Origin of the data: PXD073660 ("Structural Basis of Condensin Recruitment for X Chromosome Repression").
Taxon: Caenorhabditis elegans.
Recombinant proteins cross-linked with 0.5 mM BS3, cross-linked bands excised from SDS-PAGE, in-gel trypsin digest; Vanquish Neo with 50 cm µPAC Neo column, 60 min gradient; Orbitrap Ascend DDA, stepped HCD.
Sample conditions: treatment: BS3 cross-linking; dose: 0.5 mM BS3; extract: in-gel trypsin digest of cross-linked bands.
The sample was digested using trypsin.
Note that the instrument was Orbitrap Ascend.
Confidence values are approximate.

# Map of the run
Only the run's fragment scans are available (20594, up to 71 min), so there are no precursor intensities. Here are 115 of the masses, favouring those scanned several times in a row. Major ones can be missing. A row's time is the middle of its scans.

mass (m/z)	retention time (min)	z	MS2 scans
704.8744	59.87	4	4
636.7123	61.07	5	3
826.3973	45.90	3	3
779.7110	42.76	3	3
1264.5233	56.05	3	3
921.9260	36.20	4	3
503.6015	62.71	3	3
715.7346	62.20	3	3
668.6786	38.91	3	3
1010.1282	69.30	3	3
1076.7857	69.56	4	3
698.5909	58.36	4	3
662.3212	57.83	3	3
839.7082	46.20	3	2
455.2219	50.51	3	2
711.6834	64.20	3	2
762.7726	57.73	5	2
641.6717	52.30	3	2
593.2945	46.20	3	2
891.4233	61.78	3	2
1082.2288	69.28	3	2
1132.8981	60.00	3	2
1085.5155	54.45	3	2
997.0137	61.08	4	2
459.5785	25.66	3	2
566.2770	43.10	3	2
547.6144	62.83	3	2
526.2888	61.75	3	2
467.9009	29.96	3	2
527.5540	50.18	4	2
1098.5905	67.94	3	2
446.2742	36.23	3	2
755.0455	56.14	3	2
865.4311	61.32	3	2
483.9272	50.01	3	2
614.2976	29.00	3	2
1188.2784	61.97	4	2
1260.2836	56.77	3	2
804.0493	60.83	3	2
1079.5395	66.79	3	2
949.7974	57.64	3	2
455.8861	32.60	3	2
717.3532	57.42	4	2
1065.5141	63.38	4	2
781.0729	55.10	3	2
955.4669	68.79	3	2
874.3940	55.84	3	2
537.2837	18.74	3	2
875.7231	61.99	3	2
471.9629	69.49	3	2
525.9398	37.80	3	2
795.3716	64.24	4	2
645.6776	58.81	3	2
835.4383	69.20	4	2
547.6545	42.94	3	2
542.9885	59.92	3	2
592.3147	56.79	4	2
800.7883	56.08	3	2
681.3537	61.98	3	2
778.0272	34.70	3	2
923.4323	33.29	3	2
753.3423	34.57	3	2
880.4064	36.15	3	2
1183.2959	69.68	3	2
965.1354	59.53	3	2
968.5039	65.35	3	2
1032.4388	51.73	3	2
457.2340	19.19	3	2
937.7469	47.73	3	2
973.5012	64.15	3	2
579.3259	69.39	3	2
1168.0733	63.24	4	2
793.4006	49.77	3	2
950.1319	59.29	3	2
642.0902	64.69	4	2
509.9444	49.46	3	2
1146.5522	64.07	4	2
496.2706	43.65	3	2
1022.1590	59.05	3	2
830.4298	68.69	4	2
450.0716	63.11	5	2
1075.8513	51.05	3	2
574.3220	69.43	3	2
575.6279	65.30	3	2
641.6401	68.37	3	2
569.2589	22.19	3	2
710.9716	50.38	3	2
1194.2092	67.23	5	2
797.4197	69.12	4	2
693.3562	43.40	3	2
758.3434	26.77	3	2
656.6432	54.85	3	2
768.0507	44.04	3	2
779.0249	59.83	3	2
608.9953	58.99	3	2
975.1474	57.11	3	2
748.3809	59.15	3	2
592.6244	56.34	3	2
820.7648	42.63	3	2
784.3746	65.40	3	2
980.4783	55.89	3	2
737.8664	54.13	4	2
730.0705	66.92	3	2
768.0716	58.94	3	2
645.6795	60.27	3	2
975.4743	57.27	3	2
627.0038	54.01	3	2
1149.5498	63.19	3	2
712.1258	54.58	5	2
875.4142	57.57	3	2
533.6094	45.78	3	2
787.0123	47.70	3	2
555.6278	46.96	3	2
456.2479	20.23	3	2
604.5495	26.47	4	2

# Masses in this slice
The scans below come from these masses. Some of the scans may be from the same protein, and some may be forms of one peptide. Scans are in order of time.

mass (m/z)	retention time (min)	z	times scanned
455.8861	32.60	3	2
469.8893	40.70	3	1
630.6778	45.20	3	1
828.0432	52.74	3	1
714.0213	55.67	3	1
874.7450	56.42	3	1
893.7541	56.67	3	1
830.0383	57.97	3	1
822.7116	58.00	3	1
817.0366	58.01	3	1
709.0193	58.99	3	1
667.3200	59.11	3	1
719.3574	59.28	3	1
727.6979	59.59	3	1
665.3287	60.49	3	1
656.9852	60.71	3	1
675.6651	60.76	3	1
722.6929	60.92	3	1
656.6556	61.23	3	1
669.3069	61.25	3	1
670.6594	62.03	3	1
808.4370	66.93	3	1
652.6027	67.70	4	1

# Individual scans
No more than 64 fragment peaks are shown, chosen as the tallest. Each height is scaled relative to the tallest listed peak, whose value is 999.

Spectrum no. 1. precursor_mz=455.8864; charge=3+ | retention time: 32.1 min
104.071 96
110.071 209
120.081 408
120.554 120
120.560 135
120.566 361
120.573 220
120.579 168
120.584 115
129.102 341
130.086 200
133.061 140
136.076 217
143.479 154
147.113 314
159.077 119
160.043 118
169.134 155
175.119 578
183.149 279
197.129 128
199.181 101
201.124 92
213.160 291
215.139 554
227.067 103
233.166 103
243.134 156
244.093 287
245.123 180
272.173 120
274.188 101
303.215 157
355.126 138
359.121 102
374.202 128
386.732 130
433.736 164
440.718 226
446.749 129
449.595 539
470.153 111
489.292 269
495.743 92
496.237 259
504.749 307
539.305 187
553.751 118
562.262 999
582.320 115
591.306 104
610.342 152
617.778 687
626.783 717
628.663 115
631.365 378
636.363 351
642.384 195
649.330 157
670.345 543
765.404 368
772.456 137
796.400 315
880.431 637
Best match: IEDQDEFWKR 99%
Ion assignments:
F immonium: 120.08
y1: 175.12
a2: 215.14
b2: 243.13
int DQ: 244.09
y2: 303.22
int DQD: 359.12
y5-H2O²⁺: 374.20
y6²⁺: 440.72
y3: 489.29
y7-H2O²⁺: 495.74
y7-NH3²⁺: 496.24
y7²⁺: 504.75
y8-NH3²⁺: 553.75
y8²⁺: 562.26
y9-H2O²⁺: 617.78
y9²⁺: 626.78
y4: 636.36
y5: 765.40
y6: 880.43

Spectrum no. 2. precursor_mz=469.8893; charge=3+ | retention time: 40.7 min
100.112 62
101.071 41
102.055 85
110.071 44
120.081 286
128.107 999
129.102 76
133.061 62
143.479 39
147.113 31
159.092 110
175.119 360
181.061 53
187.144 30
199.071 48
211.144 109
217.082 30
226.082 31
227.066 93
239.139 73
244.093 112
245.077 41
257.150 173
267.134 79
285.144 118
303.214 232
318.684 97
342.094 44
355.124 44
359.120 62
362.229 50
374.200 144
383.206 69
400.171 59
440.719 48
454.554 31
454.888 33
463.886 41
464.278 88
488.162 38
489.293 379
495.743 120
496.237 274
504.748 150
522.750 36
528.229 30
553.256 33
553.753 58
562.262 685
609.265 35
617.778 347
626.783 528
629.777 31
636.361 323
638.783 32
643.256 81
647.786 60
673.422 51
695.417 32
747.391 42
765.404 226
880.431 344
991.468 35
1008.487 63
Against scan 1, this peptide measures about 42.01 Da heavier. The peaks in common include that scan's y3, y4, y5, y6, y6²⁺, y7²⁺, y8²⁺ and y9²⁺. Shifted by that mass: scan 1's b2 to 285.14.
Best match: [+42.0106]-IEDQDEFWKR 90%
Ion assignments:
Q immonium: 101.07
E immonium: 102.06
F immonium: 120.08
a1: 128.11
W immonium: 159.09
y1: 175.12
int ED-CO: 217.08
int ED-H2O: 227.07
int DQ: 244.09
int ED: 245.08
a2: 257.15
b2-H2O: 267.13
b2: 285.14
y2: 303.21
y4²⁺: 318.68
int DQD: 359.12
y5-H2O²⁺: 374.20
y5²⁺: 383.21
b3: 400.17
y6²⁺: 440.72
p-H2O³⁺: 463.89
int EDQD: 488.16
y3: 489.29
y7-H2O²⁺: 495.74
y7-NH3²⁺: 496.24
y7²⁺: 504.75
b4: 528.23
y8-H2O²⁺: 553.26
y8-NH3²⁺: 553.75
y8²⁺: 562.26
y9-H2O²⁺: 617.78
y9²⁺: 626.78
y4: 636.36
b5: 643.26
y5-H2O: 747.39
y5: 765.40
y6: 880.43
y7-NH3: 991.47
y7: 1008.49

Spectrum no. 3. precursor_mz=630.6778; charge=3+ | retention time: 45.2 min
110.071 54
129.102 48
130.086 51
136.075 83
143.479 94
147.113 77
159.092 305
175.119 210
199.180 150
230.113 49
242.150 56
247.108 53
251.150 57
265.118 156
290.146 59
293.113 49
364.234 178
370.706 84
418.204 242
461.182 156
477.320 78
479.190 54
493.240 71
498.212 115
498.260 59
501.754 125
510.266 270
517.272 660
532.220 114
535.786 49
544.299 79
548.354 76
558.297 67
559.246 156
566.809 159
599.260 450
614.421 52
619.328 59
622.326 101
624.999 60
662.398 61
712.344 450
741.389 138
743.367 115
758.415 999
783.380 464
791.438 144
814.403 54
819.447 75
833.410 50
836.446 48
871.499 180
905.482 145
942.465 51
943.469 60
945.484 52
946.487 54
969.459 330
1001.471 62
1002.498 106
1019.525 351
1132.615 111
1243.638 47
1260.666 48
Best match: LLHIANENNLQIVQDR 99%
Ion assignments:
H immonium: 110.07
y1: 175.12
a2: 199.18
int LQ: 242.15
int LH: 251.15
y2: 290.15
b3: 364.23
y6-H2O²⁺: 370.71
y3: 418.20
b4: 477.32
b9-NH3²⁺: 501.75
b9²⁺: 510.27
y4: 517.27
b5: 548.35
b10-NH3²⁺: 558.30
b10²⁺: 566.81
b11-NH3²⁺: 622.33
p-NH3³⁺: 625.00
b6: 662.40
y6-NH3: 741.39
y6: 758.42
b7: 791.44
y7: 871.50
b8: 905.48
b9-NH3: 1002.50
b9: 1019.53
b10: 1132.62
b11-NH3: 1243.64
b11: 1260.67

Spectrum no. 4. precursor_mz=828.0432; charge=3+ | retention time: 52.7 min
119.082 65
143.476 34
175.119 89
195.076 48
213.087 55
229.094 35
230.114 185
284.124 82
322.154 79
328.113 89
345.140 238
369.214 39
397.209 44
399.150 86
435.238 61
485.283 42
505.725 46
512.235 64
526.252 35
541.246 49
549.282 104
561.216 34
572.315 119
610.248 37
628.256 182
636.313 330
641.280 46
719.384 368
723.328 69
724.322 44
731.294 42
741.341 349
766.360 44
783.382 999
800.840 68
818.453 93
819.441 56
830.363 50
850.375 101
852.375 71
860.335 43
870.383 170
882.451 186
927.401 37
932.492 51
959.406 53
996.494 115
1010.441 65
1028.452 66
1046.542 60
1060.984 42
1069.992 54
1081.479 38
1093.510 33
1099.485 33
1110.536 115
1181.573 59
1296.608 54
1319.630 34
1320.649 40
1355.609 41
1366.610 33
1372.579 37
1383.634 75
Best match: TQDPDAIEGTASDANNVFSNLM[+15.9949]R 99%
Ion assignments:
y1: 175.12
b2-NH3: 213.09
int NN: 229.09
b2: 230.11
int PDA: 284.12
y2: 322.15
b3-NH3: 328.11
b3: 345.14
int PDAI: 397.21
int DPDA: 399.15
y3: 435.24
y4-CH4SO: 485.28
int PDAIE: 526.25
y4: 549.28
y5-CH4SO: 572.32
b6-H2O: 610.25
b6: 628.26
y5: 636.31
y6-CH4SO: 719.38
b7-H2O: 723.33
b7: 741.34
y6-NH3: 766.36
y6: 783.38
y7-CH4SO: 818.45
b8-H2O: 852.38
b8: 870.38
y7: 882.45
b9: 927.40
y8-CH4SO: 932.49
y8: 996.49
b10-H2O: 1010.44
b10: 1028.45
y9-CH4SO: 1046.54
y20-NH3²⁺: 1060.98
b11-H2O: 1081.48
y9-NH3: 1093.51
b11: 1099.49
y9: 1110.54
y10: 1181.57
y11: 1296.61
y12-CH4SO: 1319.63
y12-NH3: 1366.61
b14: 1372.58
y12: 1383.63

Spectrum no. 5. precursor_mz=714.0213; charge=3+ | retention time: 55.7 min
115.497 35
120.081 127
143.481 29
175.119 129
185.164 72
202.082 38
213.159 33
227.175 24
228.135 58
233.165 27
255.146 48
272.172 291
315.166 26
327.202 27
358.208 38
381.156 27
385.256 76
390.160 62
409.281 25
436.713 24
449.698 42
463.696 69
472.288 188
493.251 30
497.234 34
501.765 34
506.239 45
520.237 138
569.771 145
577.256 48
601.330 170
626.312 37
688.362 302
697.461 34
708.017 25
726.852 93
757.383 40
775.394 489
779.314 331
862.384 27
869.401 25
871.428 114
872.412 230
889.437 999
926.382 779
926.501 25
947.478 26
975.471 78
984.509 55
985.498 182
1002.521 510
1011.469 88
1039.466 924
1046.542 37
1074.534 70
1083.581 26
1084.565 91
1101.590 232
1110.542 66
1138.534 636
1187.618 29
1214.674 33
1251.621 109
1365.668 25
Best match: RSWM[+15.9949]SDFIVLNSSESLPR 98%
Ion assignments:
F immonium: 120.08
y1: 175.12
int IV-CO: 185.16
int NS: 202.08
int IV: 213.16
y4-NH3²⁺: 228.14
y2-NH3: 255.15
y2: 272.17
int LNS: 315.17
int VLN: 327.20
b6-H2O²⁺: 381.16
y3: 385.26
b6²⁺: 390.16
y8-NH3²⁺: 436.71
b7²⁺: 463.70
y4: 472.29
y9-NH3²⁺: 493.25
y9²⁺: 501.77
b8²⁺: 520.24
b9²⁺: 569.77
b4: 577.26
y5: 601.33
b10²⁺: 626.31
y6: 688.36
p-H2O³⁺: 708.02
b12²⁺: 726.85
y7-H2O: 757.38
y7: 775.39
b6: 779.31
b7-CH4SO: 862.38
b15-H2O²⁺: 869.40
y8-H2O: 871.43
y8-NH3: 872.41
y8: 889.44
b7: 926.38
b8-CH4SO: 975.47
y9-H2O: 984.51
y9-NH3: 985.50
y9: 1002.52
a8: 1011.47
b8: 1039.47
b9-CH4SO: 1074.53
y10-H2O: 1083.58
y10-NH3: 1084.57
y10: 1101.59
a9: 1110.54
b9: 1138.53
b10-CH4SO: 1187.62
y11: 1214.67
b10: 1251.62
b11: 1365.67

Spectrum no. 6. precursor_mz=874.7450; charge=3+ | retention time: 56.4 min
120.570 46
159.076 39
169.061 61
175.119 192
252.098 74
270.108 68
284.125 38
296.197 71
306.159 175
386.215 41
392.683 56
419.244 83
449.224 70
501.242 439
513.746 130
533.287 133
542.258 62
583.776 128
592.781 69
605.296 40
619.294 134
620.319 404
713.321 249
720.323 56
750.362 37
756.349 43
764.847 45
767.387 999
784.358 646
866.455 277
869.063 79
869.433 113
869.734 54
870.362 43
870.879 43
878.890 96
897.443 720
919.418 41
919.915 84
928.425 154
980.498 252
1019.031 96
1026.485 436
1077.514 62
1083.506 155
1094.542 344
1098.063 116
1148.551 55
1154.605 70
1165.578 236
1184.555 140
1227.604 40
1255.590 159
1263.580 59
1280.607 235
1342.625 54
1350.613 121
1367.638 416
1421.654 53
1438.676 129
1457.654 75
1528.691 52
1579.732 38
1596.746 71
Best match: RTQDPDAIEGTASDANNVFSNLMR 99%
Ion assignments:
int GT: 159.08
y1: 175.12
int PDA: 284.13
y2: 306.16
b3: 386.22
b7²⁺: 392.68
y3: 419.24
b8²⁺: 449.22
b4: 501.24
b9²⁺: 513.75
y4: 533.29
b10²⁺: 542.26
b11-H2O²⁺: 583.78
b11²⁺: 592.78
b12-H2O²⁺: 619.29
y5: 620.32
b6: 713.32
b14-H2O²⁺: 720.32
y6-NH3: 750.36
b15²⁺: 764.85
y6: 767.39
b7: 784.36
y7: 866.46
p-NH3³⁺: 869.06
b17²⁺: 878.89
b8: 897.44
b18-H2O²⁺: 919.42
b18-NH3²⁺: 919.92
b18²⁺: 928.43
y8: 980.50
b9: 1026.49
y9-NH3: 1077.51
b10: 1083.51
y9: 1094.54
y10-NH3: 1148.55
y10: 1165.58
b11: 1184.56
a12: 1227.60
b12: 1255.59
y11-NH3: 1263.58
y11: 1280.61
b13: 1342.63
y12-NH3: 1350.61
y12: 1367.64
y13-NH3: 1421.65
y13: 1438.68
b14: 1457.65
b15: 1528.69
y15: 1596.75

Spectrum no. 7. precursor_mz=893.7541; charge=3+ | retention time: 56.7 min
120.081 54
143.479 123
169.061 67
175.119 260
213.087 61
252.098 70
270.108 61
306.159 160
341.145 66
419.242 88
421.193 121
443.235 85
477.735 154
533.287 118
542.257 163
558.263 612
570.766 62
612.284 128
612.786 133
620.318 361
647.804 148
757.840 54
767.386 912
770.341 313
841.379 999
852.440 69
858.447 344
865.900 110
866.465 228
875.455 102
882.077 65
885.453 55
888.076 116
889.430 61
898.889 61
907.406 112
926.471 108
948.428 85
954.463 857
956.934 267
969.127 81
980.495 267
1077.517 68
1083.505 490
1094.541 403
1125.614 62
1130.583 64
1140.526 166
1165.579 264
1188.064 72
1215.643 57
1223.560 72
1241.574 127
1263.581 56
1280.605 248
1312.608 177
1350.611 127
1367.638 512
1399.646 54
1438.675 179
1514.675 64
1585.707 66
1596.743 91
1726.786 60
Relative to scan 6, this peptide measures about 57.03 Da heavier. The peaks in common include that scan's y6, y8, y9, y10, y11, y12, y13 and y15. Moved by the same mass, divided by the ion's charge: scan 6's b3 to 443.24, b4 to 558.26, b6 to 770.34, b7 to 841.38, b7²⁺ to 421.19.
Best match: [+57.0215]-RTQDPDAIEGTASDANNVFSNLMR 55%; RTQD[+57.0215]PDAIEGTASDANNVFSNLMR 5%
The fragments leave the site open.
Ion assignments (top candidate):
F immonium: 120.08
y1: 175.12
int DP: 213.09
y2: 306.16
int QDP: 341.15
y3: 419.24
b7²⁺: 421.19
b3: 443.24
b8²⁺: 477.74
y4: 533.29
b9²⁺: 542.26
b4: 558.26
b10²⁺: 570.77
b11-H2O²⁺: 612.28
b11-H2O²⁺ 13C: 612.79
y5: 620.32
b12-H2O²⁺: 647.80
b14²⁺: 757.84
y6: 767.39
b6: 770.34
b7: 841.38
p-NH3³⁺: 888.08
b17-NH3²⁺: 898.89
b17²⁺: 907.41
a8: 926.47
b18-NH3²⁺: 948.43
b8: 954.46
b18²⁺: 956.93
y8: 980.50
y9-NH3: 1077.52
b9: 1083.51
y9: 1094.54
b10: 1140.53
y10: 1165.58
b11-H2O: 1223.56
b11: 1241.57
y11-NH3: 1263.58
y11: 1280.61
b12: 1312.61
y12-NH3: 1350.61
y12: 1367.64
b13: 1399.65
y13: 1438.68
b14: 1514.68
b15: 1585.71
y15: 1596.74

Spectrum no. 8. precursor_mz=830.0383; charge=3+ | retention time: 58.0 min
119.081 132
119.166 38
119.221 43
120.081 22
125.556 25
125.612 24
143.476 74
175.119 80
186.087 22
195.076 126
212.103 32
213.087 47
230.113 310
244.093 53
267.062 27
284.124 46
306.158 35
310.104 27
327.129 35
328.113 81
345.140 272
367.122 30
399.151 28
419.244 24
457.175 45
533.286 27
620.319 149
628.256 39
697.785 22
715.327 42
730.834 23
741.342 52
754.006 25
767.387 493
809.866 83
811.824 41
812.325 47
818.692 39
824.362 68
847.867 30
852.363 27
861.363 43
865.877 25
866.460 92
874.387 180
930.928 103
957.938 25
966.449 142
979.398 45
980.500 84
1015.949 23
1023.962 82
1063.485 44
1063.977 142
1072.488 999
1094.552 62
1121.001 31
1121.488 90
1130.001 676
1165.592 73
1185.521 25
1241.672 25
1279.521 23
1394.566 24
Best match: unknown

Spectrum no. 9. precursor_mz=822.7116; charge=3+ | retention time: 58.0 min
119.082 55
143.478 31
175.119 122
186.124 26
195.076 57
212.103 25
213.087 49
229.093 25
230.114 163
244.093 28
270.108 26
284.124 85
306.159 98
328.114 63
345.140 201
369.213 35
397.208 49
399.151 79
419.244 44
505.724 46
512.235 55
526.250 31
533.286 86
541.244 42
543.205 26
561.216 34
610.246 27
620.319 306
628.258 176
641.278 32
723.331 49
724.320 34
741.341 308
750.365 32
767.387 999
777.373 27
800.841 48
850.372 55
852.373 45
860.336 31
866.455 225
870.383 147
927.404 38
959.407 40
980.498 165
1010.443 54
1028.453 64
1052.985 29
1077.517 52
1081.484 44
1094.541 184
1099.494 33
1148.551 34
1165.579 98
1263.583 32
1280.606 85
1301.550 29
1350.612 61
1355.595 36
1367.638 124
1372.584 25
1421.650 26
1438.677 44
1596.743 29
Relative to scan 4, this peptide measures about 15.99 Da lighter. Shared peaks include scan 4's b6, b7, b8, b9, b10, b11, b14 and y1. Shifted by that mass: scan 4's y2 to 306.16, y3 to 419.24, y4 to 533.29, y5 to 620.32, y6 to 767.39.
Best match: TQDPDAIEGTASDANNVFSNLMR 99%
Ion assignments:
y1: 175.12
b2-H2O: 212.10
b2-NH3: 213.09
int NN: 229.09
b2: 230.11
int QD: 244.09
int PDA: 284.12
y2: 306.16
b3-NH3: 328.11
b3: 345.14
int PDAI: 397.21
int DPDA: 399.15
y3: 419.24
int PDAIE: 526.25
y4: 533.29
b6-H2O: 610.25
y5: 620.32
b6: 628.26
b7-H2O: 723.33
b7-NH3: 724.32
b7: 741.34
y6-NH3: 750.37
y6: 767.39
b8-H2O: 852.37
y7: 866.46
b8: 870.38
b9: 927.40
y8: 980.50
b10-H2O: 1010.44
b10: 1028.45
y20-NH3²⁺: 1052.99
y9-NH3: 1077.52
b11-H2O: 1081.48
y9: 1094.54
b11: 1099.49
y10-NH3: 1148.55
y10: 1165.58
y11-NH3: 1263.58
y11: 1280.61
b13: 1301.55
y12-NH3: 1350.61
y12: 1367.64
b14: 1372.58
y13-NH3: 1421.65
y13: 1438.68
y15: 1596.74

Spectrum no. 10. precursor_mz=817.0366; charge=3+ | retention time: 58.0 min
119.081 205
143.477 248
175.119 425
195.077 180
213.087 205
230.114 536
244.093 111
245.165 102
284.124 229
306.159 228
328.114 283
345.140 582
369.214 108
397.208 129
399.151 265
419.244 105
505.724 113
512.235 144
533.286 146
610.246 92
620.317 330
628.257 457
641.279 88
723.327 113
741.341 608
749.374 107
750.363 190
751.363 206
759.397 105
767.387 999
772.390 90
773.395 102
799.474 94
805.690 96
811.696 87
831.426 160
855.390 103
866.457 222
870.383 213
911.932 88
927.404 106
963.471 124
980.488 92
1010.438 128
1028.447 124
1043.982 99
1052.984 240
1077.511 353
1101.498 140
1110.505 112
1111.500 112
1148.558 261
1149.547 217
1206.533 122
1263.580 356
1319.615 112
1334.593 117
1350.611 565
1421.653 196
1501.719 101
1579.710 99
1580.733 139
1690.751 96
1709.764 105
Best match: TQDPDAIEGTASDANN[-17.0265]VFSNLMR 40%; TQDPDAIEGTASDAN[-17.0265]NVFSNLMR 35%
The fragments leave the site open.
Ion assignments (top candidate):
y1: 175.12
b2-NH3: 213.09
b2: 230.11
int QD: 244.09
int PDA: 284.12
y2: 306.16
b3-NH3: 328.11
b3: 345.14
int PDAI: 397.21
int DPDA: 399.15
y3: 419.24
y4: 533.29
b6-H2O: 610.25
y5: 620.32
b6: 628.26
b7-H2O: 723.33
b7: 741.34
y6-H2O: 749.37
y6-NH3: 750.36
y6: 767.39
y7: 866.46
b8: 870.38
b9: 927.40
y8: 963.47
b10-H2O: 1010.44
b10: 1028.45
y20-H2O²⁺: 1043.98
y20²⁺: 1052.98
y9: 1077.51
y21-H2O²⁺: 1101.50
y21²⁺: 1110.51
y10: 1148.56
y11: 1263.58
y12: 1350.61
y13: 1421.65
y15: 1579.71
y16-H2O: 1690.75

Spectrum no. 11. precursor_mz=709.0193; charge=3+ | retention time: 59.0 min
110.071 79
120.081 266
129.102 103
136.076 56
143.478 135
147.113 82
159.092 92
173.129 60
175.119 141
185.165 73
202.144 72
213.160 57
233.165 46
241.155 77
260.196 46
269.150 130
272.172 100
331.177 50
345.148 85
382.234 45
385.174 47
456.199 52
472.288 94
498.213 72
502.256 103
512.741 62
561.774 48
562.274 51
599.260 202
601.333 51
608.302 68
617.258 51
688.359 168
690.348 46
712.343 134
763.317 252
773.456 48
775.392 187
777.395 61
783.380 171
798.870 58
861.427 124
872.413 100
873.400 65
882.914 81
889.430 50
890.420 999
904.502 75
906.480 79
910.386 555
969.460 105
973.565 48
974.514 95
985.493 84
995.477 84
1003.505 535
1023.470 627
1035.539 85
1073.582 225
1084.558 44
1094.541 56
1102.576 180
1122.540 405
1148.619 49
Compared with scan 5, the neutral mass is about 15.01 Da lighter. Shared peaks include that scan's y1, y2, y4, y5, y6 and y7.
Best match: RSWMSDFIVLN[+0.9840]SSESLPR 99%
Ion assignments:
F immonium: 120.08
W immonium: 159.09
y1: 175.12
int IV-CO: 185.17
int IV: 213.16
y2: 272.17
y4: 472.29
y9²⁺: 502.26
b9²⁺: 561.77
b9²⁺ 13C: 562.27
y5: 601.33
y6: 688.36
b6: 763.32
y7: 775.39
y8-H2O: 872.41
y8-NH3: 873.40
y8: 890.42
b7: 910.39
y9-H2O: 985.49
a8: 995.48
y9: 1003.51
b8: 1023.47
y10-H2O: 1084.56
a9: 1094.54
y10: 1102.58
b9: 1122.54

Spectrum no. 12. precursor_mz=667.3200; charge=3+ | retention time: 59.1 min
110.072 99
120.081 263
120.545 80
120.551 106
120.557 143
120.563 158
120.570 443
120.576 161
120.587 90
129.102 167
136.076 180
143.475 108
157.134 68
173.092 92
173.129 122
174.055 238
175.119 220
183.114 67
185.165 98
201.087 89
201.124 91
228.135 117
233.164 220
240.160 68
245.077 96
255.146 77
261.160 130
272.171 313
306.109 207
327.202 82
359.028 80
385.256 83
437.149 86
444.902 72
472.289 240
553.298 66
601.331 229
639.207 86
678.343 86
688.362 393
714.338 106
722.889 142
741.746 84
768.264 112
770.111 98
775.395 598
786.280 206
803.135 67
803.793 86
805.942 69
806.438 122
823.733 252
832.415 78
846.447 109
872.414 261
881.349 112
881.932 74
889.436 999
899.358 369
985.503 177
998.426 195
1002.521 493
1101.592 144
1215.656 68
Relative to scan 11, the neutral mass is about 125.10 Da lighter. The peaks in common include that scan's y1, y2, y4, y5, y6 and y7.
Best match: SW[+31.9898]MSDFIVLNSSESLPR 85%
Ion assignments:
F immonium: 120.08
int SL-CO: 173.13
y1: 175.12
int SL-H2O: 183.11
int SL: 201.12
y4-NH3²⁺: 228.14
int FI-CO: 233.16
y2-NH3: 255.15
int FI: 261.16
y2: 272.17
b2: 306.11
int VLN: 327.20
y3: 385.26
b3: 437.15
y4: 472.29
y5: 601.33
b5: 639.21
y6: 688.36
b6-H2O: 768.26
y7: 775.40
b6: 786.28
y8-NH3: 872.41
b7-H2O: 881.35
y8: 889.44
b7: 899.36
y9-NH3: 985.50
b8: 998.43
y9: 1002.52
y10: 1101.59

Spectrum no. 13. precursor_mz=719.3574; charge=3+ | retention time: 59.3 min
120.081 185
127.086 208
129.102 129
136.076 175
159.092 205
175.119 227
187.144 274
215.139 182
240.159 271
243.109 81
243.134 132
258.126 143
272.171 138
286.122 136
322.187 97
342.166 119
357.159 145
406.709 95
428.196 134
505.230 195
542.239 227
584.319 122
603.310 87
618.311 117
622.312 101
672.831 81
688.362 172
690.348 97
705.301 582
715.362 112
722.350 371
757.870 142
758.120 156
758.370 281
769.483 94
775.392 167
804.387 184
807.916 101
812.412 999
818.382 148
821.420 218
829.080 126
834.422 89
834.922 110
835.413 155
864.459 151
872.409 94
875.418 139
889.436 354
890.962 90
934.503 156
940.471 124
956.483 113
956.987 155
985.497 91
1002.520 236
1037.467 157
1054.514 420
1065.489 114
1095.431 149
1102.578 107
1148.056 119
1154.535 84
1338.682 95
Best match: RSW[+15.9949]M[+15.9949]SDFIVLNSSESLPR 35%
Ion assignments:
F immonium: 120.08
W immonium: 159.09
y1: 175.12
y2: 272.17
y6: 688.36
y7-NH3: 758.37
y7: 775.39
y8-NH3: 872.41
y8: 889.44
y9-NH3: 985.50
y9: 1002.52
b9: 1154.54

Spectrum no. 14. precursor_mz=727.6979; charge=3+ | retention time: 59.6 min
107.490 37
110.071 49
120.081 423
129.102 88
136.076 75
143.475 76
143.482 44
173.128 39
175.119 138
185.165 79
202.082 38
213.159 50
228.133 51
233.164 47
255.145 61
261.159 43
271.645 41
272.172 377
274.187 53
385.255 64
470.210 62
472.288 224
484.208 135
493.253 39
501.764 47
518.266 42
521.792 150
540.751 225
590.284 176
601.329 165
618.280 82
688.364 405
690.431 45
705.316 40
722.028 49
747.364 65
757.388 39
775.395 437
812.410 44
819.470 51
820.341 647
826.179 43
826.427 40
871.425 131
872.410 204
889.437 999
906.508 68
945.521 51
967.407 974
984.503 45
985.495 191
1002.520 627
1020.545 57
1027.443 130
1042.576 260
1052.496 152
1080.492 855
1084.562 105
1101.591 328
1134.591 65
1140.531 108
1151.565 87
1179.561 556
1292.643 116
Best match: [+57.0215]-RSWMSDFIVLNSSESLPR 35%; RSWM[+57.0215]SDFIVLNSSESLPR 20%
The fragments leave the site open.
Ion assignments (top candidate):
F immonium: 120.08
y1: 175.12
int IV-CO: 185.17
int NS: 202.08
int IV: 213.16
y4-NH3²⁺: 228.13
int FI-CO: 233.16
y2-NH3: 255.15
int FI: 261.16
y2: 272.17
y3: 385.26
b3-NH3: 470.21
y4: 472.29
b7²⁺: 484.21
y9-NH3²⁺: 493.25
y9²⁺: 501.76
b8²⁺: 540.75
b9²⁺: 590.28
y5: 601.33
b4: 618.28
y6: 688.36
b5: 705.32
b12²⁺: 747.36
y7-H2O: 757.39
y7: 775.40
b6: 820.34
y8-H2O: 871.43
y8-NH3: 872.41
y8: 889.44
b7: 967.41
y9-H2O: 984.50
y9-NH3: 985.50
y9: 1002.52
a8: 1052.50
b8: 1080.49
y10-NH3: 1084.56
y10: 1101.59
a9: 1151.57
b9: 1179.56
b10: 1292.64

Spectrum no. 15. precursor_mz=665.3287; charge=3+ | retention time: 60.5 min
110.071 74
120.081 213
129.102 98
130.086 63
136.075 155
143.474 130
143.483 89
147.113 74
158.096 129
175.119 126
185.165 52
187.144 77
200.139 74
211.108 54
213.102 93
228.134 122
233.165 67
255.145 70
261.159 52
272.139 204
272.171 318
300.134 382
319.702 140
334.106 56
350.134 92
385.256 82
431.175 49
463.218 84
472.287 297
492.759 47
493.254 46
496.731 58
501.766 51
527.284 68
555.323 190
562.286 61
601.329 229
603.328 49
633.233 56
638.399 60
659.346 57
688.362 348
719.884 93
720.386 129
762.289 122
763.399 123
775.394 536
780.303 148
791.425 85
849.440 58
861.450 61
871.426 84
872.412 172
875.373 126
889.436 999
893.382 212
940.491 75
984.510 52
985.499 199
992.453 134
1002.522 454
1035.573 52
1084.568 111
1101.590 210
Best match: [+26.0157]-SWMSDFIVLNSSESLPR 30%
Ion assignments:
F immonium: 120.08
y1: 175.12
y4-NH3²⁺: 228.13
int FI-CO: 233.17
y2-NH3: 255.15
int FI: 261.16
a2: 272.14
y2: 272.17
b2: 300.13
int MSD: 334.11
int SDF: 350.13
y3: 385.26
b3: 431.18
int SDFI: 463.22
y4: 472.29
y9-H2O²⁺: 492.76
y9-NH3²⁺: 493.25
y9²⁺: 501.77
y5: 601.33
b5: 633.23
y6: 688.36
b6-H2O: 762.29
y7: 775.39
b6: 780.30
y8-H2O: 871.43
y8-NH3: 872.41
b7-H2O: 875.37
y8: 889.44
b7: 893.38
y9-H2O: 984.51
y9-NH3: 985.50
b8: 992.45
y9: 1002.52
y10-NH3: 1084.57
y10: 1101.59

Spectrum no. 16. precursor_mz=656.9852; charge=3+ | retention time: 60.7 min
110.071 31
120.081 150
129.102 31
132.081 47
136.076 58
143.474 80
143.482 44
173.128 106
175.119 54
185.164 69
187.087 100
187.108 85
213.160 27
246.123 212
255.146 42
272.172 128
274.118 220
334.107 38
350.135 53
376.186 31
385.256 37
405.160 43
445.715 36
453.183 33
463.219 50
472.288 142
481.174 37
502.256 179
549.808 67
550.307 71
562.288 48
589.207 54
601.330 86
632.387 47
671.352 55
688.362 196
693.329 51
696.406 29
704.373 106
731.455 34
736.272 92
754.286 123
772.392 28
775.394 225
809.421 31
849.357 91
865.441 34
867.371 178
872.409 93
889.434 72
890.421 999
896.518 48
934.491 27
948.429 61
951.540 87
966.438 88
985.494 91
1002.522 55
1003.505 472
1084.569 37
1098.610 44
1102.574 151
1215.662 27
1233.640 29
Compared with scan 11, the neutral mass is about 156.10 Da lighter. The peaks in common include that scan's y4, y5, y6, y7, y8, y9, y9²⁺ and y10. Moved by the same mass: scan 11's b7 to 754.29 (b6 here), b8 to 867.37 (b7 here), b9 to 966.44 (b8 here).
Best match: SWMSDFIVLN[+0.9840]SSESLPR 99%
Ion assignments:
F immonium: 120.08
y1: 175.12
int IV-CO: 185.16
int IV: 213.16
a2: 246.12
y2-NH3: 255.15
y2: 272.17
b2: 274.12
int MSD: 334.11
int SDF: 350.14
int DFI: 376.19
y3: 385.26
b3: 405.16
y8²⁺: 445.72
int SDFI: 463.22
y4: 472.29
int MSDF: 481.17
y9²⁺: 502.26
b5-H2O: 589.21
y5: 601.33
y6: 688.36
b6-H2O: 736.27
b6: 754.29
y7: 775.39
b7-H2O: 849.36
b7: 867.37
y8-H2O: 872.41
y8: 890.42
b8-H2O: 948.43
b8: 966.44
y9-H2O: 985.49
y9: 1003.51
y10-H2O: 1084.57
y10: 1102.57
y11: 1215.66

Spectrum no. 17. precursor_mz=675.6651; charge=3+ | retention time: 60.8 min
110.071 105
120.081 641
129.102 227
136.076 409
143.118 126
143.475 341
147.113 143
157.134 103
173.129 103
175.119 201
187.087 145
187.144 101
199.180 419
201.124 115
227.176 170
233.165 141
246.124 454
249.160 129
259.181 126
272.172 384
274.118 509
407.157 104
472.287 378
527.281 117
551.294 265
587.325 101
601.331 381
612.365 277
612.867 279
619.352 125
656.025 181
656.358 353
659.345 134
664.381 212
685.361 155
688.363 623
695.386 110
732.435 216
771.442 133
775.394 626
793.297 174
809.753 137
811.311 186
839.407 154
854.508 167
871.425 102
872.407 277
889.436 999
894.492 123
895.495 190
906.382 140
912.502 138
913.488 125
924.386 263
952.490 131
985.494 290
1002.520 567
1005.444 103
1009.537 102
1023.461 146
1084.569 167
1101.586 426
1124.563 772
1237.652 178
Compared with scan 12, this peptide measures about 25.04 Da heavier. Shared peaks include scan 12's y2, y4, y5, y6, y7, y8, y9 and y10. Moved by the same mass: that scan's b6 to 811.31, b7 to 924.39, b8 to 1023.46.
Best match: SWMSD[+57.0215]FIVLNSSESLPR 60%; SWM[+57.0215]SDFIVLNSSESLPR 15%
The fragments leave the site open.
Ion assignments (top candidate):
F immonium: 120.08
int SL-CO: 173.13
y1: 175.12
int SL: 201.12
a2: 246.12
y2: 272.17
b2: 274.12
int SD[+57.0215]F: 407.16
y4: 472.29
y10²⁺: 551.29
y5: 601.33
y6: 688.36
y7: 775.39
b6-H2O: 793.30
b6: 811.31
y8-H2O: 871.43
y8-NH3: 872.41
y8: 889.44
b7-H2O: 906.38
b7: 924.39
y9-NH3: 985.49
y9: 1002.52
b8-H2O: 1005.44
b8: 1023.46
y10-NH3: 1084.57
y10: 1101.59

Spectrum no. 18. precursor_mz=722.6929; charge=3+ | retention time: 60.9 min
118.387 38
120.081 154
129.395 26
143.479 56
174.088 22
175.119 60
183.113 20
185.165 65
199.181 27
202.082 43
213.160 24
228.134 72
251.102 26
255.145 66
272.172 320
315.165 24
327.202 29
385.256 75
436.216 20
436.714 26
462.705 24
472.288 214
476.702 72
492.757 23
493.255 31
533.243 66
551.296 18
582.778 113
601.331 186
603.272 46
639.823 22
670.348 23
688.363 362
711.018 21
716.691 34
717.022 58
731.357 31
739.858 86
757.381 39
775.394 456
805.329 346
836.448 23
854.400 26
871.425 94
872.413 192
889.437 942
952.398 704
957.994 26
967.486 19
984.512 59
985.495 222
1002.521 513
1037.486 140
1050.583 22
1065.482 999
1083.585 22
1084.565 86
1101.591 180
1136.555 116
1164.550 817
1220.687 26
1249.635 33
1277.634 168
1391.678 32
Best match: [+42.0106]-RSWMSDFIVLNSSESLPR 25%
Ion assignments:
F immonium: 120.08
int NS-CO: 174.09
y1: 175.12
int IV-CO: 185.17
int NS: 202.08
int IV: 213.16
y4-NH3²⁺: 228.13
y2-NH3: 255.15
y2: 272.17
int LNS: 315.17
int VLN: 327.20
y3: 385.26
y8-H2O²⁺: 436.22
y8-NH3²⁺: 436.71
y4: 472.29
b7²⁺: 476.70
y9-H2O²⁺: 492.76
y9-NH3²⁺: 493.26
b8²⁺: 533.24
y10²⁺: 551.30
b9²⁺: 582.78
y5: 601.33
b4: 603.27
y6-H2O: 670.35
y6: 688.36
p-H2O³⁺: 716.69
p-NH3³⁺: 717.02
b12²⁺: 739.86
y7-H2O: 757.38
y7: 775.39
b6: 805.33
y8-H2O: 871.43
y8-NH3: 872.41
y8: 889.44
b7: 952.40
y9-H2O: 984.51
y9-NH3: 985.50
y9: 1002.52
a8: 1037.49
b8: 1065.48
y10-H2O: 1083.59
y10-NH3: 1084.57
y10: 1101.59
a9: 1136.56
b9: 1164.55
a10: 1249.64
b10: 1277.63
b11: 1391.68

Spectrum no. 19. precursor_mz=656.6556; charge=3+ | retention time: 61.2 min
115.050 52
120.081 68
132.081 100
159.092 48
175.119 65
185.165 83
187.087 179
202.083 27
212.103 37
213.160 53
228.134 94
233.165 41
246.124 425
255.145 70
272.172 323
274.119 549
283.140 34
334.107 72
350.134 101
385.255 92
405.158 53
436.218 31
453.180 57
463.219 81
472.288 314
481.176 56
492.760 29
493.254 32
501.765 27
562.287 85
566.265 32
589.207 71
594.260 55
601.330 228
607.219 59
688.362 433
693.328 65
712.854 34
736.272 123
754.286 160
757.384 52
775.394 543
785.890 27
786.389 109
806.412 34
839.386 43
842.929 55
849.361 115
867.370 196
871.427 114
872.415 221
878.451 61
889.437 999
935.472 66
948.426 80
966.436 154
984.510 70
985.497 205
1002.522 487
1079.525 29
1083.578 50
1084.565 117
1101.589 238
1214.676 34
Compared with scan 16, the neutral mass is about 0.99 Da lighter. Shared peaks include scan 16's b8, y1, y2, y3, y4, y5, y6 and y7. Moved by the same mass, divided by the ion's charge: scan 16's y8 to 889.44, y9 to 1002.52, y9²⁺ to 501.77, y10 to 1101.59, y11 to 1214.68.
Best match: SWMSDFIVLNSSESLPR 99%
Ion assignments:
F immonium: 120.08
W immonium: 159.09
y1: 175.12
int IV-CO: 185.17
int NS: 202.08
int IV: 213.16
y4-NH3²⁺: 228.13
a2: 246.12
y2-NH3: 255.15
y2: 272.17
b2: 274.12
int MSD: 334.11
int SDF: 350.13
y3: 385.26
b3: 405.16
y8-H2O²⁺: 436.22
int SDFI: 463.22
y4: 472.29
int MSDF: 481.18
y9-H2O²⁺: 492.76
y9-NH3²⁺: 493.25
y9²⁺: 501.77
b5-H2O: 589.21
y5: 601.33
b5: 607.22
y6: 688.36
b6-H2O: 736.27
b6: 754.29
y7-H2O: 757.38
y7: 775.39
b7-H2O: 849.36
b7: 867.37
y8-H2O: 871.43
y8-NH3: 872.42
y8: 889.44
b8-H2O: 948.43
b8: 966.44
y9-H2O: 984.51
y9-NH3: 985.50
y9: 1002.52
b9: 1079.53
y10-H2O: 1083.58
y10-NH3: 1084.57
y10: 1101.59
y11: 1214.68

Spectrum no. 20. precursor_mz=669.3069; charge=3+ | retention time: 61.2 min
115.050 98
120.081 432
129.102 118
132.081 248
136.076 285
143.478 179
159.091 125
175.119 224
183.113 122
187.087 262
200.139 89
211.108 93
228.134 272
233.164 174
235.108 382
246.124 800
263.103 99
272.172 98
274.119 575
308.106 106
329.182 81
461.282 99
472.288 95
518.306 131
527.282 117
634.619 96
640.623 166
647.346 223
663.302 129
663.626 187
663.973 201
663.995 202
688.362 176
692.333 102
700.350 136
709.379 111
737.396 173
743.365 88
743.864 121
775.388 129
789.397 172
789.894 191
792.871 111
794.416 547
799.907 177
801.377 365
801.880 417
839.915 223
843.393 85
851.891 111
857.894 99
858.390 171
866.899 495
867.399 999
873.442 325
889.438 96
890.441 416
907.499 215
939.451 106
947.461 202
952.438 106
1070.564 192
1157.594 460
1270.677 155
Relative to scan 19, the neutral mass is about 37.95 Da heavier. Recurring here: that scan's b2, y1, y2, y4, y6, y7 and y8.
Best match: SWMSDFIVLNSSESLPR, carrying a potassium ion in place of a proton (+37.956 Da) at an undetermined site 90%
Ion assignments:
F immonium: 120.08
W immonium: 159.09
y1: 175.12
y4-NH3²⁺: 228.13
a2: 246.12
y2: 272.17
b2: 274.12
y4: 472.29
p-H2O³⁺: 663.30
p-NH3³⁺: 663.63
y6: 688.36
y7: 775.39
y14-NH3²⁺: 792.87
y14²⁺: 801.38
y14²⁺ 13C: 801.88
y15-H2O²⁺: 857.89
y15-NH3²⁺: 858.39
y15²⁺: 866.90
y15²⁺ 13C: 867.40
y8: 889.44

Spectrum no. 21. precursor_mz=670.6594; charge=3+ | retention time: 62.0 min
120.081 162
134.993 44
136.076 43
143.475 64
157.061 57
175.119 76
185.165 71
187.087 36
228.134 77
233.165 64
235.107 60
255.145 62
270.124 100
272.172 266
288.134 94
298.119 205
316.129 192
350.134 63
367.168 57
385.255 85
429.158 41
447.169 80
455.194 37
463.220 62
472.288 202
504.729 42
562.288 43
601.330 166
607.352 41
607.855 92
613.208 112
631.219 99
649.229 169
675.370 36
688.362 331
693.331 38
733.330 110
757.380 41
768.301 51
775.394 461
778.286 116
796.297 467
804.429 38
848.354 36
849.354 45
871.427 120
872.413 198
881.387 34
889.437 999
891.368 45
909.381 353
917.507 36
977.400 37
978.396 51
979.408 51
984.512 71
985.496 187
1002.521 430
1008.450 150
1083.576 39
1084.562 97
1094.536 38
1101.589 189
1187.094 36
Relative to scan 19, this peptide measures about 42.01 Da heavier. Shared peaks include scan 19's y3, y4, y5, y6, y7, y8, y9 and y10. Moved by the same mass: scan 19's b2 to 316.13, b3 to 447.17, b5 to 649.23, b6 to 796.30, b7 to 909.38.
Best match: [+42.0106]-SWMSDFIVLNSSESLPR 85%
Ion assignments:
F immonium: 120.08
y1: 175.12
y4-NH3²⁺: 228.13
y2-NH3: 255.15
y2: 272.17
a2: 288.13
b2-H2O: 298.12
b2: 316.13
int SDF: 350.13
y3: 385.26
b3-H2O: 429.16
b3: 447.17
int SDFI: 463.22
y4: 472.29
y5: 601.33
b5-H2O: 631.22
b5: 649.23
y6: 688.36
y7-H2O: 757.38
a6: 768.30
y7: 775.39
b6-H2O: 778.29
b6: 796.30
y8-H2O: 871.43
y8-NH3: 872.41
a7: 881.39
y8: 889.44
b7-H2O: 891.37
b7: 909.38
y9-H2O: 984.51
y9-NH3: 985.50
y9: 1002.52
b8: 1008.45
y10-H2O: 1083.58
y10-NH3: 1084.56
y10: 1101.59

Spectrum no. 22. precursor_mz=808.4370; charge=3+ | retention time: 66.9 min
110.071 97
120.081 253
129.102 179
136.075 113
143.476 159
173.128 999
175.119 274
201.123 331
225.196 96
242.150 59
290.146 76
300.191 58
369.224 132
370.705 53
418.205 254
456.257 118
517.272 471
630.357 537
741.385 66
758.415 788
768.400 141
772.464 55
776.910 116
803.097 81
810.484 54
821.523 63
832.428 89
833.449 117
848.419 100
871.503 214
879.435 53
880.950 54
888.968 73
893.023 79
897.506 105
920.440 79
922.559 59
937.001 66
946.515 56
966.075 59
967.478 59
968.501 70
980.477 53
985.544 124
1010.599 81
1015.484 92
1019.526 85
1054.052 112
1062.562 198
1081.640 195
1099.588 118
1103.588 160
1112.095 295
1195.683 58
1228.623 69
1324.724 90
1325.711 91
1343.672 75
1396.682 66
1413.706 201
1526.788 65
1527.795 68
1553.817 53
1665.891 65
Against scan 3, this peptide measures about 533.28 Da heavier. The peaks in common include scan 3's y1, y2, y3, y4, y6 and y7. Shifted by that mass, divided by the ion's charge: that scan's b4 to 1010.60 (b9 here), b5 to 1081.64 (b10 here), b6 to 1195.68 (b11 here), b7 to 1324.72 (b12 here), b9²⁺ to 776.91 (b14²⁺ here).
Best match: SIVSFLLHIANENNLQIVQDR 99%
Ion assignments:
H immonium: 110.07
F immonium: 120.08
a2: 173.13
y1: 175.12
b2: 201.12
int LQ: 242.15
y2: 290.15
b3: 300.19
y6-H2O²⁺: 370.71
y3: 418.21
y4: 517.27
y5: 630.36
y6-NH3: 741.39
y6: 758.42
b14-NH3²⁺: 768.40
b14²⁺: 776.91
y14²⁺: 832.43
b15²⁺: 833.45
y7: 871.50
y15²⁺: 888.97
y16-NH3²⁺: 937.00
y8: 985.54
b9: 1010.60
y18-NH3²⁺: 1054.05
y18²⁺: 1062.56
b10: 1081.64
y9: 1099.59
y19-NH3²⁺: 1103.59
y19²⁺: 1112.10
b11: 1195.68
y10: 1228.62
b12: 1324.72
y12-NH3: 1396.68
y12: 1413.71
y13: 1526.79
y13 13C: 1527.80
b15: 1665.89

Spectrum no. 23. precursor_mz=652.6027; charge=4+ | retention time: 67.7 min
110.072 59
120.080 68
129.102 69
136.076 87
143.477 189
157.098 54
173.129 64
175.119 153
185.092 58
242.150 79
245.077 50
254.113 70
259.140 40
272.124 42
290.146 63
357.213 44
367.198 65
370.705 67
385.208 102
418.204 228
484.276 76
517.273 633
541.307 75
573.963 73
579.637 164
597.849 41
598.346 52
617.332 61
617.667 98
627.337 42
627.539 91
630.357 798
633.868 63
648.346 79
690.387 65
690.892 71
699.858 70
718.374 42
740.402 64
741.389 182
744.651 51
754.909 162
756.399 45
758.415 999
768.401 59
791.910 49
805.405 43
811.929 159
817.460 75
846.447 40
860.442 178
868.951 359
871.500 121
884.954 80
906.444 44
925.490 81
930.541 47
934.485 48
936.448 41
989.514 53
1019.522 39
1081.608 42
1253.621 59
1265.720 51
Relative to scan 22, this peptide measures about 184.09 Da heavier. The peaks in common include scan 22's y1, y2, y3, y4, y5, y6 and y7. Shifted by that mass, divided by the ion's charge: scan 22's b2 to 385.21 (b4 here), b3 to 484.28 (b5 here), b10 to 1265.72 (b12 here), b14²⁺ to 868.95 (b16²⁺ here), b15²⁺ to 925.49 (b17²⁺ here).
Best match: PSSIVSFLLHIANENNLQIVQDR 99%
Ion assignments:
H immonium: 110.07
F immonium: 120.08
a2: 157.10
y1: 175.12
b2: 185.09
int LQ: 242.15
b3-H2O: 254.11
y4²⁺: 259.14
b3: 272.12
y2: 290.15
a4: 357.21
b4-H2O: 367.20
y6-H2O²⁺: 370.71
b4: 385.21
y3: 418.20
b5: 484.28
y4: 517.27
b10²⁺: 541.31
b11²⁺: 597.85
b11²⁺ 13C: 598.35
y5: 630.36
p-NH3⁴⁺: 648.35
b13²⁺: 690.39
b13²⁺ 13C: 690.89
b7: 718.37
y6-H2O: 740.40
y6-NH3: 741.39
b14²⁺: 754.91
y6: 758.42
b15²⁺: 811.93
b16-NH3²⁺: 860.44
b16²⁺: 868.95
y7: 871.50
b17²⁺: 925.49
b18²⁺: 989.51
b10: 1081.61
b12: 1265.72

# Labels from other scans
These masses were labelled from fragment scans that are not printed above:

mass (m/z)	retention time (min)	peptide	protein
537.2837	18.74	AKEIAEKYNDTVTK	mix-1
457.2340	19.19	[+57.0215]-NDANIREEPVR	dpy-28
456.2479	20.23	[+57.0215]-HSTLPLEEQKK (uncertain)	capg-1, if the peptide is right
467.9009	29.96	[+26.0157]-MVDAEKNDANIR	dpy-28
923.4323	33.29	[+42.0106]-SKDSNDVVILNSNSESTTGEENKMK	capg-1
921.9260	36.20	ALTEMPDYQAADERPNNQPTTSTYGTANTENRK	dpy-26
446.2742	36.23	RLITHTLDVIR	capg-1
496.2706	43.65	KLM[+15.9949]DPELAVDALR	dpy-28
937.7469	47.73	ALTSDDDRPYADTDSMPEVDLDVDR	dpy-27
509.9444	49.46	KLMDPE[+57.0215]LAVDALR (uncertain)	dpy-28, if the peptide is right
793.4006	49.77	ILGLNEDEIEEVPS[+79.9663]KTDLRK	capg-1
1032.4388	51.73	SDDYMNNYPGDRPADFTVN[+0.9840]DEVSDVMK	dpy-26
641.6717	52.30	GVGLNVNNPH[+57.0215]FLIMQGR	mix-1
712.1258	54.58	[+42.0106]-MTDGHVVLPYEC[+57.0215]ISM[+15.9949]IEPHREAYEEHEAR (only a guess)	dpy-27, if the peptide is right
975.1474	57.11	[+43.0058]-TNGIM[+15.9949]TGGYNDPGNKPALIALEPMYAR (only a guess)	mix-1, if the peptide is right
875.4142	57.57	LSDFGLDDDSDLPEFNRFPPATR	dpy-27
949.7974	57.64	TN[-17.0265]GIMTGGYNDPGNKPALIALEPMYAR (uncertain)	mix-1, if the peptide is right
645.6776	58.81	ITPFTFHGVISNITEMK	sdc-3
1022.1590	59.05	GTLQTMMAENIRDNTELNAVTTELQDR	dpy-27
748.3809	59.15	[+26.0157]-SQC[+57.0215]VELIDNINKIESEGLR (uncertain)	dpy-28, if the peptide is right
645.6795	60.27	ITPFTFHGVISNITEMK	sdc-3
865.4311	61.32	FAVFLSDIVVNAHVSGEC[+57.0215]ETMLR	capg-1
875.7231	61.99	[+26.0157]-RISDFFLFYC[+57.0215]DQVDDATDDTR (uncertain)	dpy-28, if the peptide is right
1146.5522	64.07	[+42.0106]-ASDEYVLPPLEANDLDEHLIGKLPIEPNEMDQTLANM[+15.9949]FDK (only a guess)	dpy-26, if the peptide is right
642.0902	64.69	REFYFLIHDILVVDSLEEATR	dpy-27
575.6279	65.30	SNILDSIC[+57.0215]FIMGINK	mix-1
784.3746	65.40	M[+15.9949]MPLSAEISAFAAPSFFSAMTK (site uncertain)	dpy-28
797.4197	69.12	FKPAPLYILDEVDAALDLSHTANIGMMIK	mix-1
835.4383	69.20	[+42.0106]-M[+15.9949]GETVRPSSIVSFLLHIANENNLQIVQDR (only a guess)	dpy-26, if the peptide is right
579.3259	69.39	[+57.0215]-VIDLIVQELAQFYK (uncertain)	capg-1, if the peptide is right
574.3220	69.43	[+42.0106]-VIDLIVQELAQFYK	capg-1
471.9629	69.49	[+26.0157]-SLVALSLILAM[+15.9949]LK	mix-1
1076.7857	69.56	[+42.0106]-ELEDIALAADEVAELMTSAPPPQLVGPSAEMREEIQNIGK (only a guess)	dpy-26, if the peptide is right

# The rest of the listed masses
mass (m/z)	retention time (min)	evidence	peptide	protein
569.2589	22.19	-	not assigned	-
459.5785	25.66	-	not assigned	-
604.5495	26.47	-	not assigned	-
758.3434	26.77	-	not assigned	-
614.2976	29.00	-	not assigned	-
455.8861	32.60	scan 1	IEDQDEFWKR	dpy-26
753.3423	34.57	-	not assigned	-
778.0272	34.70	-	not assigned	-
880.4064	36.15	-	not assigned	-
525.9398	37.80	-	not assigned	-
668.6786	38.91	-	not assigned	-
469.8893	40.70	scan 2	[+42.0106]-IEDQDEFWKR	dpy-26
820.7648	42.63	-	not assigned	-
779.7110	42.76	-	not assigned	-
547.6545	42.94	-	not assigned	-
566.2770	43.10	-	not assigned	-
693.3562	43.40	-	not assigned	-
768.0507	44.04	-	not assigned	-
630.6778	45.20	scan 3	LLHIANENNLQIVQDR	dpy-26
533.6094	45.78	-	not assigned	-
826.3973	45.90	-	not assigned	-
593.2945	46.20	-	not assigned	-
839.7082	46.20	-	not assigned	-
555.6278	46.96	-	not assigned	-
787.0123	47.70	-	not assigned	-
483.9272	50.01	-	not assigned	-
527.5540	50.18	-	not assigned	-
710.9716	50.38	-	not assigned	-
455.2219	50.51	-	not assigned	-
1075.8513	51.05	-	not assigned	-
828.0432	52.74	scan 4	TQDPDAIEGTASDANNVFSNLM[+15.9949]R	dpy-26
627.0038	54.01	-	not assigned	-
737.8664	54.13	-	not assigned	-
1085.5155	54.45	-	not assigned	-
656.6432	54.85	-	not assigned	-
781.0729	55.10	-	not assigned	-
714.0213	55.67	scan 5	RSWM[+15.9949]SDFIVLNSSESLPR	dpy-26
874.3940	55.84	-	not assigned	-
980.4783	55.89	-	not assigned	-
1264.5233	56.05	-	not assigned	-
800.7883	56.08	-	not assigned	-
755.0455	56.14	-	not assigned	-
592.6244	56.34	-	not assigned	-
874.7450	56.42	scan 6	RTQDPDAIEGTASDANNVFSNLMR	dpy-26
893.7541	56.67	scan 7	[+57.0215]-RTQDPDAIEGTASDANNVFSNLMR (uncertain)	dpy-26, if the peptide is right
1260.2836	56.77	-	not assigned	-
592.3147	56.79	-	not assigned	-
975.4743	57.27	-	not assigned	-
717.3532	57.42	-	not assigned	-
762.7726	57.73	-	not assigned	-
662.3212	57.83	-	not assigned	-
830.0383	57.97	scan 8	not assigned	-
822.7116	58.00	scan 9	TQDPDAIEGTASDANNVFSNLMR	dpy-26
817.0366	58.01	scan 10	TQDPDAIEGTASDANN[-17.0265]VFSNLMR (only a guess)	dpy-26, if the peptide is right
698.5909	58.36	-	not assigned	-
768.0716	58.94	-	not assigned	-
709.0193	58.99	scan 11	RSWMSDFIVLN[+0.9840]SSESLPR	dpy-26
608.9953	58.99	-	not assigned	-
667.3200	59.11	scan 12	SW[+31.9898]MSDFIVLNSSESLPR	dpy-26
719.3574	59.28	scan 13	RSW[+15.9949]M[+15.9949]SDFIVLNSSESLPR (only a guess)	dpy-26, if the peptide is right
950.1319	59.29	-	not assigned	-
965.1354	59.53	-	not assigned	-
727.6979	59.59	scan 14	[+57.0215]-RSWMSDFIVLNSSESLPR (only a guess)	dpy-26, if the peptide is right
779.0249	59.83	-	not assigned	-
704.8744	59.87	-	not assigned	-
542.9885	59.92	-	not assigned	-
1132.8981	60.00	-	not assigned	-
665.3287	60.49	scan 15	[+26.0157]-SWMSDFIVLNSSESLPR (only a guess)	dpy-26, if the peptide is right
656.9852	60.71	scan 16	SWMSDFIVLN[+0.9840]SSESLPR	dpy-26
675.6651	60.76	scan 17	SWMSD[+57.0215]FIVLNSSESLPR (uncertain)	dpy-26, if the peptide is right
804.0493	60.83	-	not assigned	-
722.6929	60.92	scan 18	[+42.0106]-RSWMSDFIVLNSSESLPR (only a guess)	dpy-26, if the peptide is right
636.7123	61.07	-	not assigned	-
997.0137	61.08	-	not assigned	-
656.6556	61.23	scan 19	SWMSDFIVLNSSESLPR	dpy-26
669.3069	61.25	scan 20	SWMSDFIVLNSSESLPR with a potassium ion in place of a proton (+37.956 Da); the site is not settled	dpy-26
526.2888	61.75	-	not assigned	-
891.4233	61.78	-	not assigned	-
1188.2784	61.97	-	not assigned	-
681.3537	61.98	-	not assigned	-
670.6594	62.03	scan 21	[+42.0106]-SWMSDFIVLNSSESLPR	dpy-26
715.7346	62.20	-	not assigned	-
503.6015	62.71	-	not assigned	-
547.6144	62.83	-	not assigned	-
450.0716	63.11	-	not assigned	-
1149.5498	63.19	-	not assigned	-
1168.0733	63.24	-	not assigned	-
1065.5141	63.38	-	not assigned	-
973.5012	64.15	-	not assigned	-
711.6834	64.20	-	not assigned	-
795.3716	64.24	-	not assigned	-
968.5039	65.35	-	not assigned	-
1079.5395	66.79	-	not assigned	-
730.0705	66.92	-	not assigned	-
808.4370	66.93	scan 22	SIVSFLLHIANENNLQIVQDR	dpy-26
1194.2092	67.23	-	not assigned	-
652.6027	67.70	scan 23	PSSIVSFLLHIANENNLQIVQDR	dpy-26
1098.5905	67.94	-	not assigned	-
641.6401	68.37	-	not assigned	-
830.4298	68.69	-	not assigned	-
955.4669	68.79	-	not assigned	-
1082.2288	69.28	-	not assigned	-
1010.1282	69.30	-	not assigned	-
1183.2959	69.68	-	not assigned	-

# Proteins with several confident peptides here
- Scans 1, 2, 3, 4, 5, 6, 9, 11, 12, 16, 19, 20, 21, 22 and 23: 8 peptides of Condensin complex subunit dpy-26 (dpy-26, G5EGE9). These scans cover residues 1149-1171, 1174-1191 and 1198-1230 of its 1263 residues. Scans 7, 10, 13, 14, 15, 17 and 18 may belong here too.